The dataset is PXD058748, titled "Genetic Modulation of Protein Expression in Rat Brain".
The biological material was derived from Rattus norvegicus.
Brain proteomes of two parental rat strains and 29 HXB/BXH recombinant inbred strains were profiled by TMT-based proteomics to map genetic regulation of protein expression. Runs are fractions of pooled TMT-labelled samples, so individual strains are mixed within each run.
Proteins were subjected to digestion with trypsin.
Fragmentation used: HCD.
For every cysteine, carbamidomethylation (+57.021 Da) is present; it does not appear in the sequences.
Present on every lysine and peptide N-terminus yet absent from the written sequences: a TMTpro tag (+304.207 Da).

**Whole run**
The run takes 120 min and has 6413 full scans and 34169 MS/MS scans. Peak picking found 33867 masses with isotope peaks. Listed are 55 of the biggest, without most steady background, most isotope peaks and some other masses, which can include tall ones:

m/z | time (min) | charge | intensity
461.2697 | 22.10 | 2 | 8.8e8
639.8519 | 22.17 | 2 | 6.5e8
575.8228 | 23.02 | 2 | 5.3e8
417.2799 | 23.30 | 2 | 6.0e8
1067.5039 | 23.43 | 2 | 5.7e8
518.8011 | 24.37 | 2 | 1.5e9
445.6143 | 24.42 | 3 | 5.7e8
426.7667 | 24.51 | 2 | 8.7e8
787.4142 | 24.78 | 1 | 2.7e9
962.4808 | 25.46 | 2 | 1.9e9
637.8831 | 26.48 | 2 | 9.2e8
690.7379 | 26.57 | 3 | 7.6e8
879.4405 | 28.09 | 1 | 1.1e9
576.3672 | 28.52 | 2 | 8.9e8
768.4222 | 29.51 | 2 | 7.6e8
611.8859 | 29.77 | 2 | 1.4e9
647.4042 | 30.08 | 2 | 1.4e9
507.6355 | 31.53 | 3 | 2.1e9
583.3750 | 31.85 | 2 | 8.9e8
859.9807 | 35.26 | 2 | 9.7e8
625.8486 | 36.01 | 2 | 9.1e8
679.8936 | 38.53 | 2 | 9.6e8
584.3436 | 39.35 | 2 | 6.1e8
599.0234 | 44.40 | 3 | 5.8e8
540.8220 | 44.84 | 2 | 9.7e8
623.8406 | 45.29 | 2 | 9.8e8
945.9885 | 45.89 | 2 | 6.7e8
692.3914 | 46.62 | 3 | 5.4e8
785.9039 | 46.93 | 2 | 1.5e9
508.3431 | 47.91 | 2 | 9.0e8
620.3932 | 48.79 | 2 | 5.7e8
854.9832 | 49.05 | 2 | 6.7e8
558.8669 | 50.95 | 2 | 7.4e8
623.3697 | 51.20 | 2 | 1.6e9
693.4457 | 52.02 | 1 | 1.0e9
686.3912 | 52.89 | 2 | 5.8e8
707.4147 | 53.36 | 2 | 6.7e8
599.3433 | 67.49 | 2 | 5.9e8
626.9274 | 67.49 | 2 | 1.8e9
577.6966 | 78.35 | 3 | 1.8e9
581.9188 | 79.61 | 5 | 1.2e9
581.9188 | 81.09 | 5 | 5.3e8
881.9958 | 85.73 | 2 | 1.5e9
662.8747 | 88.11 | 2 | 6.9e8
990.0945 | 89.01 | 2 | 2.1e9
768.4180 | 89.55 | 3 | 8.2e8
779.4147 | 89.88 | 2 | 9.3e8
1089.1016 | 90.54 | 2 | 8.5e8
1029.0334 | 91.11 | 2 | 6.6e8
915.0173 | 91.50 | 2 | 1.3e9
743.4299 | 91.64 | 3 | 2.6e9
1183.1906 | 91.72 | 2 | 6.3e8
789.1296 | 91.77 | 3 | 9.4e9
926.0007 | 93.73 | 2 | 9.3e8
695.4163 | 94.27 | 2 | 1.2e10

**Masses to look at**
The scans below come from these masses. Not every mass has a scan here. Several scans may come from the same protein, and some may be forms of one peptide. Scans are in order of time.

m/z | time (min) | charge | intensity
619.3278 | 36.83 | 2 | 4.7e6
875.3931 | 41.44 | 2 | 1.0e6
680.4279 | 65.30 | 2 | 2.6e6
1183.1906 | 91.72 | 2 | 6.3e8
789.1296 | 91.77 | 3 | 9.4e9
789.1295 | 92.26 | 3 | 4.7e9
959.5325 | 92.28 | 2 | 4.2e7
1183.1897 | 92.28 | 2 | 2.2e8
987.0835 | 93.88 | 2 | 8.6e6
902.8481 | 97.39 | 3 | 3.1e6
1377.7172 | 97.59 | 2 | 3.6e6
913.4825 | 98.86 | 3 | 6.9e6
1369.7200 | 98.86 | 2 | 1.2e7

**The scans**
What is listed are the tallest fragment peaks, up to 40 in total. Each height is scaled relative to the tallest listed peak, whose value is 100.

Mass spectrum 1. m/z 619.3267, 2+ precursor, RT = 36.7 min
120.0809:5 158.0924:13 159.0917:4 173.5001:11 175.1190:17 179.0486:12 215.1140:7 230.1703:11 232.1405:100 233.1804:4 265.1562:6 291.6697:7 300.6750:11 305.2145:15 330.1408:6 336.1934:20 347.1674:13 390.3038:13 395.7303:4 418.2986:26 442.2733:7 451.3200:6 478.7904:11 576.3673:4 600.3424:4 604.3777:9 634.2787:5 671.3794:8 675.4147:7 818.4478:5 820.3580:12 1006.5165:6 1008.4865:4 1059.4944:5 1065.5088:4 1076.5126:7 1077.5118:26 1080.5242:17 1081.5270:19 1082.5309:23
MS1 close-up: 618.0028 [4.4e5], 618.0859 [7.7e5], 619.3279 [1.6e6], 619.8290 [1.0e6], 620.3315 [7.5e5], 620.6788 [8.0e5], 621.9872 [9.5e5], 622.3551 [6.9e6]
Interpreted peaks: 158.0924 y1-NH3 | 159.0917 imm. W | 175.1190 y1 | 215.1140 y2-NH3 | 232.1405 y2 | 305.2145 whole tag | 330.1408 y3-NH3 | 347.1674 y3 | 390.3038 a1 | 418.2986 b1 | 604.3777 b2 | 634.2787 y6 | 675.4147 b3 | 820.3580 y7 | 1006.5165 b6
Peptide call: IWATDDGR
Posterior probability: 0.55
Lower-ranked matches: IWASEDGR (confidence 0.30)
Different peptides fit this precursor.

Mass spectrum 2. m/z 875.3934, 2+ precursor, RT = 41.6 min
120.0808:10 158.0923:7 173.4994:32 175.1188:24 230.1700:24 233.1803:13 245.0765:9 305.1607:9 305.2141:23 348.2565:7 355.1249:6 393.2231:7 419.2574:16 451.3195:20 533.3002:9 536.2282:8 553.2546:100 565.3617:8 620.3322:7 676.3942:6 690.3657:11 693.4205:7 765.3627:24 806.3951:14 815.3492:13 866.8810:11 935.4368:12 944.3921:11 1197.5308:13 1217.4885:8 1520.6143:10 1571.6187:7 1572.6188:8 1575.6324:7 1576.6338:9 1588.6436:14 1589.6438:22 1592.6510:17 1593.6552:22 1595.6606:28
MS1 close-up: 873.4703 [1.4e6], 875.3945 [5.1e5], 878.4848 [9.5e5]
Interpreted peaks: 120.0808 imm. F | 158.0923 y1-NH3 | 175.1188 y1 | 305.1607 y2-NH3 | 305.2141 whole tag | 393.2231 y3 | 419.2574 b1 | 533.3002 b2 | 536.2282 y4-NH3 | 553.2546 y4 | 620.3322 b3 | 806.3951 b5 | 815.3492 y6 | 866.8810 precursor-NH3(2+) | 935.4368 b6 | 944.3921 y7 | 1197.5308 b8 | 1217.4885 y10
Peptide call: NNSGEEFDCAFR
Posterior probability: 0.99

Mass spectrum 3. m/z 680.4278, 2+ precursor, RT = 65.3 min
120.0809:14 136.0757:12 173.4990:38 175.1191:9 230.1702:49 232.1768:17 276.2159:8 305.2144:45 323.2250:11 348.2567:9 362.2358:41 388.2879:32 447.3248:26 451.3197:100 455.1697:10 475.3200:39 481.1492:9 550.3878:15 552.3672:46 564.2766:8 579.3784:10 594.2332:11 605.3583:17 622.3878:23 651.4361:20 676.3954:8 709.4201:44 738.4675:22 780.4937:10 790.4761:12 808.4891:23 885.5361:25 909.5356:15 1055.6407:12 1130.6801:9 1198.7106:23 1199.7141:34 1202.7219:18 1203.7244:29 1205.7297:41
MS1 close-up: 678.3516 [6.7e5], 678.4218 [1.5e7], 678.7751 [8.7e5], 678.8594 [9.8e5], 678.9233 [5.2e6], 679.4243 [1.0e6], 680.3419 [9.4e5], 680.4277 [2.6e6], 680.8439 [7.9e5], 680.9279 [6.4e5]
Interpreted peaks: 120.0809 imm. F | 305.2144 whole tag | 362.2358 b1 | 447.3248 a2 | 451.3197 y1 | 475.3200 b2 | 622.3878 b3 | 651.4361 y3 | 709.4201 b4 | 738.4675 y4 | 885.5361 y5 | 909.5356 b6
Peptide call: GLFSSLK
Posterior probability: 0.95

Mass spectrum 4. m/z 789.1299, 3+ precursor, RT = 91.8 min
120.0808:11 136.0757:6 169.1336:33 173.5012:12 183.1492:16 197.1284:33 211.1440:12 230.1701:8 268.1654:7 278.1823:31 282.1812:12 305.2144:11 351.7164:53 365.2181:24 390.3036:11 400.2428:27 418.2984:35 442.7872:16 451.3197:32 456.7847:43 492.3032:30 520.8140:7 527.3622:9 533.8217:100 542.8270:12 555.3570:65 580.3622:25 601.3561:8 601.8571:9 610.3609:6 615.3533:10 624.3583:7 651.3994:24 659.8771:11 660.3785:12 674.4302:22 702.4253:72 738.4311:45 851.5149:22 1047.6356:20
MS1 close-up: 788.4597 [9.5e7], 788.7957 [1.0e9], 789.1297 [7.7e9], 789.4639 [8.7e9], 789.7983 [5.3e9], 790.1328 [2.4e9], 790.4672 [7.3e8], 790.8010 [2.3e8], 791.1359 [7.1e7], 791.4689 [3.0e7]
Interpreted peaks: 120.0808 imm. F | 136.0757 imm. Y | 169.1336 internal PV-CO | 183.1492 internal PL-CO | 197.1284 internal PV | 211.1440 internal PL | 268.1654 internal APV | 278.1823 b2(2+) | 282.1812 internal PLA | 305.2144 whole tag | 351.7164 b3(2+) | 390.3036 a1 | 400.2428 b4(2+) | 418.2984 b1 | 451.3197 y1 | 456.7847 b5(2+) | 492.3032 b6(2+) | 527.3622 a2 | 533.8217 b7-H2O(2+) | 542.8270 b7(2+) | 555.3570 b2 | 580.3622 y2 | 615.3533 b8-H2O(2+) | 624.3583 b8(2+) | 651.3994 y3 | 659.8771 b9(2+) | 660.3785 b9(2+) iso1 | 674.4302 a3 | 702.4253 b3 | 738.4311 y4 | 851.5149 y5 | 1047.6356 y7
Peptide call: IHFPLATYAPVISAEK
Posterior probability: 0.99

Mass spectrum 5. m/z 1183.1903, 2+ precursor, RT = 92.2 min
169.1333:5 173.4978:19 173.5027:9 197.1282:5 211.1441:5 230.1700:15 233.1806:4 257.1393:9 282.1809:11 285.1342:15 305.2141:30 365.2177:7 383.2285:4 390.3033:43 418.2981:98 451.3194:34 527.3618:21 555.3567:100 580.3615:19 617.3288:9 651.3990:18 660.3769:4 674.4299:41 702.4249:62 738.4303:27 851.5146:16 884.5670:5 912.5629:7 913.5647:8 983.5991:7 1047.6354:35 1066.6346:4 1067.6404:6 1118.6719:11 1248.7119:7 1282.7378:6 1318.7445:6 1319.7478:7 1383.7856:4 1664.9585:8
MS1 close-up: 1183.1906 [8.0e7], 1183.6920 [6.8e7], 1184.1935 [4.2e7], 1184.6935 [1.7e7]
Same neutral mass as scan 4, at another charge and at about the same time. Shared peaks include scan 4's b2, b3, y1, y2, y3, y4, y5 and y7.
Interpreted peaks: 169.1333 internal PV-CO | 197.1282 internal PV | 211.1441 internal PL | 257.1393 internal HF-CO | 282.1809 internal PLA | 285.1342 internal HF | 305.2141 whole tag | 383.2285 internal PLAT | 390.3033 a1 | 418.2981 b1 | 451.3194 y1 | 527.3618 a2 | 555.3567 b2 | 580.3615 y2 | 617.3288 internal PLATYA | 651.3990 y3 | 674.4299 a3 | 702.4249 b3 | 738.4303 y4 | 851.5146 y5 | 884.5670 a5 | 912.5629 b5 | 983.5991 b6 | 1047.6354 y7 | 1066.6346 b7-H2O | 1118.6719 y8 | 1318.7445 b9 | 1319.7478 b9 iso1
Peptide call: IHFPLATYAPVISAEK
Posterior probability: 0.99

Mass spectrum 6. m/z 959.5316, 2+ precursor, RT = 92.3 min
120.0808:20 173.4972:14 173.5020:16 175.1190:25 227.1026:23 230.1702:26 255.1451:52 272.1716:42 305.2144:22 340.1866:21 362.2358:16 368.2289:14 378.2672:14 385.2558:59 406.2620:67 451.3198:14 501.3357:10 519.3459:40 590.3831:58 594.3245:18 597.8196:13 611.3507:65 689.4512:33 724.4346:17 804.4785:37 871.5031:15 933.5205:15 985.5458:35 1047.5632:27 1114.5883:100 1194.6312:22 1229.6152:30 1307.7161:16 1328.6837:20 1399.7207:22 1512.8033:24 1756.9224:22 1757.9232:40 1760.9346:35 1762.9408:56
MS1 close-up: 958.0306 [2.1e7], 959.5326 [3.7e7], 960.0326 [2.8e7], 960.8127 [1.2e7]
Interpreted peaks: 120.0808 imm. F | 175.1190 y1 | 227.1026 internal PE | 255.1451 y2-NH3 | 272.1716 y2 | 305.2144 whole tag | 340.1866 internal LPE | 368.2289 y3-NH3 | 378.2672 a1 | 385.2558 y3 | 406.2620 b1 | 501.3357 b2-H2O | 519.3459 b2 | 590.3831 b3 | 594.3245 y5-NH3 | 611.3507 y5 | 689.4512 b4 | 724.4346 y6 | 804.4785 b5 | 871.5031 y7 | 933.5205 b6 | 985.5458 y8 | 1047.5632 b7 | 1114.5883 y9 | 1194.6312 b8 | 1229.6152 y10 | 1307.7161 b9 | 1328.6837 y11 | 1399.7207 y12 | 1512.8033 y13
Peptide call: TLAVDENFLPELPR
Posterior probability: 0.99

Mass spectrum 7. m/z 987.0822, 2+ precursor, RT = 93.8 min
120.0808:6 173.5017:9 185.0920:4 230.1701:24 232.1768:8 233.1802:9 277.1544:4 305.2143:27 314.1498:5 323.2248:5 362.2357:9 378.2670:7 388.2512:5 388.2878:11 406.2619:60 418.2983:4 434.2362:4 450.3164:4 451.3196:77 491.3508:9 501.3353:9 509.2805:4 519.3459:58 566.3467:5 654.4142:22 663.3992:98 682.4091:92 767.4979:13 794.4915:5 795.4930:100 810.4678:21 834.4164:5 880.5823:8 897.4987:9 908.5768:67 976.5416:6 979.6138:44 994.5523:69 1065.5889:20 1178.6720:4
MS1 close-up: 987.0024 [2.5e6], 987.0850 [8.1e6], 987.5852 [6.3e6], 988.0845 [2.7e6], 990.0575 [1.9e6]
Interpreted peaks: 120.0808 imm. F | 185.0920 internal PS | 277.1544 internal LY | 305.2143 whole tag | 378.2670 a1 | 406.2619 b1 | 451.3196 y1 | 491.3508 a2 | 501.3353 b2-H2O | 519.3459 b2 | 566.3467 y2 | 654.4142 a3 | 663.3992 y3 | 682.4091 b3 | 767.4979 a4 | 795.4930 b4 | 810.4678 y4 | 880.5823 a5 | 897.4987 y5 | 908.5768 b5 | 976.5416 y6-H2O | 979.6138 b6 | 994.5523 y6 | 1065.5889 y7 | 1178.6720 y8
Peptide call: TLYLLAPSFPDK
Posterior probability: 0.99

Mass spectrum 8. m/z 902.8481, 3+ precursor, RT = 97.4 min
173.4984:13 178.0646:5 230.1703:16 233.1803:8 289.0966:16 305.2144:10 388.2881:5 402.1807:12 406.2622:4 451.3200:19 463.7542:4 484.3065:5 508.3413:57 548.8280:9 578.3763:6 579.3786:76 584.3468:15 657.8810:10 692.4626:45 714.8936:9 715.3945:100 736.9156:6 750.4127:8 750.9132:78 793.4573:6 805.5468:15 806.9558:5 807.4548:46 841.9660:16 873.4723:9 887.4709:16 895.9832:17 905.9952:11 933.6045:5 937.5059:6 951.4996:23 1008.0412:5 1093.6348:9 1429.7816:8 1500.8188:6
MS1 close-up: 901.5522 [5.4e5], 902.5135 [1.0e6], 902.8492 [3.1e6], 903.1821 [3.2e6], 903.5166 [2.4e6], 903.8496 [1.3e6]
Interpreted peaks: 289.0966 internal CQ | 305.2144 whole tag | 402.1807 internal ICQ | 406.2622 b1 | 451.3200 y1 | 484.3065 b3(2+) | 508.3413 y2 | 548.8280 b4(2+) | 579.3786 y3 | 584.3468 b5(2+) | 657.8810 b6(2+) | 692.4626 y4 | 715.3945 b7(2+) | 750.9132 b8(2+) | 805.5468 y5 | 807.4548 b9(2+) | 887.4709 b10(2+) | 933.6045 y6 | 951.4996 b11(2+) | 1008.0412 b12(2+) | 1093.6348 y7 | 1429.7816 b7 | 1500.8188 b8
Peptide call: TKEEAFDAICQLIAGK
Posterior probability: 0.99

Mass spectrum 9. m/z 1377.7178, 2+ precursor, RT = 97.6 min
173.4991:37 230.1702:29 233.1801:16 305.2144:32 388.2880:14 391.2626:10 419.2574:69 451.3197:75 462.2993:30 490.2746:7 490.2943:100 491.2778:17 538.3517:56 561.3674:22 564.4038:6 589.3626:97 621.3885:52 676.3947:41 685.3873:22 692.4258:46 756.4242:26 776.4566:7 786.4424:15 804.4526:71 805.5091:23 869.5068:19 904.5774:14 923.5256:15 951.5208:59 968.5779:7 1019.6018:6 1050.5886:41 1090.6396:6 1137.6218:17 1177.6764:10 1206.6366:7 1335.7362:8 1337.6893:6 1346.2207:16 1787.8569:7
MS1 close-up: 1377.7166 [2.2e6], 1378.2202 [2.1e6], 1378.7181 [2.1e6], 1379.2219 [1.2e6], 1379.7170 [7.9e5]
Interpreted peaks: 305.2144 whole tag | 391.2626 a1 | 419.2574 b1 | 451.3197 y1 | 462.2993 a2 | 490.2943 b2 | 538.3517 y2 | 561.3674 a3 | 589.3626 b3 | 621.3885 y3-CH4SO | 676.3947 b4 | 685.3873 y3 | 692.4258 y4-CH4SO | 756.4242 y4 | 776.4566 a5 | 786.4424 b5-H2O | 804.4526 b5 | 805.5091 y5-CH4SO | 869.5068 y5 | 904.5774 y6-CH4SO | 923.5256 a6 | 951.5208 b6 | 968.5779 y6 | 1019.6018 y7-CH4SO | 1050.5886 b7 | 1090.6396 y8-CH4SO | 1137.6218 b8 | 1177.6764 y9-CH4SO | 1206.6366 b9-H2O | 1335.7362 y11-CH4SO | 1337.6893 b10-H2O
Peptide call: NAVSQFVSSMSASADVLAM[+15.9949]SK
Posterior probability: 0.99

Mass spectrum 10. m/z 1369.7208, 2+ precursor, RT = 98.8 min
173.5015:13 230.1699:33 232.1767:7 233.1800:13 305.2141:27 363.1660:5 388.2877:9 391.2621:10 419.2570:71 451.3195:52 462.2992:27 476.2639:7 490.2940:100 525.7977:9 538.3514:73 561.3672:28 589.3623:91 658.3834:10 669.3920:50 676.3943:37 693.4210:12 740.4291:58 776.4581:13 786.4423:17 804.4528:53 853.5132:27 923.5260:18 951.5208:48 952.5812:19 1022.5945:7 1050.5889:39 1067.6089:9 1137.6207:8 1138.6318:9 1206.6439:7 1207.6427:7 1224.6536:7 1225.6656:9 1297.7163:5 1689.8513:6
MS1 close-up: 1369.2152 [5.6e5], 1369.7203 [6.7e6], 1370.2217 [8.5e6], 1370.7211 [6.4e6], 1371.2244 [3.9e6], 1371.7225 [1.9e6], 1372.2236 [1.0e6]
Relative to scan 9, this peptide measures about 15.99 Da lighter. The peaks in common include that scan's b3, b4, b5, b6, b7, b8, y1 and y2. Moved by the same mass: that scan's y3 to 669.3920, y4 to 740.4291, y5 to 853.5132, y6 to 952.5812.
Interpreted peaks: 305.2141 whole tag | 363.1660 internal SQF | 391.2621 a1 | 419.2570 b1 | 451.3195 y1 | 462.2992 a2 | 490.2940 b2 | 538.3514 y2 | 561.3672 a3 | 589.3623 b3 | 658.3834 b4-H2O | 669.3920 y3 | 676.3943 b4 | 740.4291 y4 | 776.4581 a5 | 786.4423 b5-H2O | 804.4528 b5 | 853.5132 y5 | 923.5260 a6 | 951.5208 b6 | 952.5812 y6 | 1022.5945 a7 | 1050.5889 b7 | 1067.6089 y7 | 1137.6207 b8 | 1138.6318 b8 iso1 | 1206.6439 b9-H2O | 1207.6427 b9-H2O iso1 | 1224.6536 b9 | 1225.6656 b9 iso1
Peptide call: NAVSQFVSSMSASADVLAMSK
Posterior probability: 0.99

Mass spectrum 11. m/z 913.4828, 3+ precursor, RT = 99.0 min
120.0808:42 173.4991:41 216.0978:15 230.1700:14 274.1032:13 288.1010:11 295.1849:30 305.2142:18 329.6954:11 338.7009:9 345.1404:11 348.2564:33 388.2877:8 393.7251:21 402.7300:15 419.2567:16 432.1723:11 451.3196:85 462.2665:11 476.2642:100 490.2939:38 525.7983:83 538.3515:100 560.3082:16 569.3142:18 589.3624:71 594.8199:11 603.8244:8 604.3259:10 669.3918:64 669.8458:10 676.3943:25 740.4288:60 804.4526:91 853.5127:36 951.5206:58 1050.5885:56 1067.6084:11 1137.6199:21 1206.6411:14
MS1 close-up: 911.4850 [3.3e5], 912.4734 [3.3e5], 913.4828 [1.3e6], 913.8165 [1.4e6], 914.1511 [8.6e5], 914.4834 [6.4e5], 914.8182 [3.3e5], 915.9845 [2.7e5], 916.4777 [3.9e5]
The same neutral mass as scan 10, in a different charge state and at about the same time. Recurring here: scan 10's b7, b8, y1, y2, y3, y4, y5 and y7.
Interpreted peaks: 120.0808 imm. F | 216.0978 internal SQ | 274.1032 internal SAD | 305.2142 whole tag | 345.1404 internal ASAD | 419.2567 b1 | 451.3196 y1 | 490.2939 b2 | 525.7983 y7-NH3(2+) | 538.3515 y2 | 589.3624 b3 | 669.3918 y3 | 676.3943 b4 | 740.4288 y4 | 804.4526 b5 | 853.5127 y5 | 951.5206 b6 | 1050.5885 b7 | 1067.6084 y7 | 1137.6199 b8 | 1206.6411 b9-H2O
Peptide call: NAVSQFVSSMSASADVLAMSK
Posterior probability: 0.99

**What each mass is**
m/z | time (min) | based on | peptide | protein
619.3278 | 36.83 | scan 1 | IWATDDGR (uncertain) | -
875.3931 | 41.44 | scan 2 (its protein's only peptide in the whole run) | NNSGEEFDCAFR | Nsun2 (rests on one peptide)
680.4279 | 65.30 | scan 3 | GLFSSLK | Tiam2
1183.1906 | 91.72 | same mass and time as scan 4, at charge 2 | IHFPLATYAPVISAEK | Tuba1b (or a close relative)
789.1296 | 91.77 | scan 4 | IHFPLATYAPVISAEK | Tuba1b (or a close relative)
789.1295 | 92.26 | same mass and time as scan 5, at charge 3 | IHFPLATYAPVISAEK | Tuba1b (or a close relative)
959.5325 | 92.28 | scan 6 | TLAVDENFLPELPR | Lrrc7
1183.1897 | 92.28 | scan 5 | IHFPLATYAPVISAEK | Tuba1b (or a close relative)
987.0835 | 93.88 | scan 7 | TLYLLAPSFPDK | Cit
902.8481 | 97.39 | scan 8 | TKEEAFDAICQLIAGK | Tppp3
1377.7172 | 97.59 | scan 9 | NAVSQFVSSMSASADVLAM[+15.9949]SK | Uqcrfs1
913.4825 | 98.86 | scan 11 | NAVSQFVSSMSASADVLAMSK | Uqcrfs1
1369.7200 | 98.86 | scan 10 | NAVSQFVSSMSASADVLAMSK | Uqcrfs1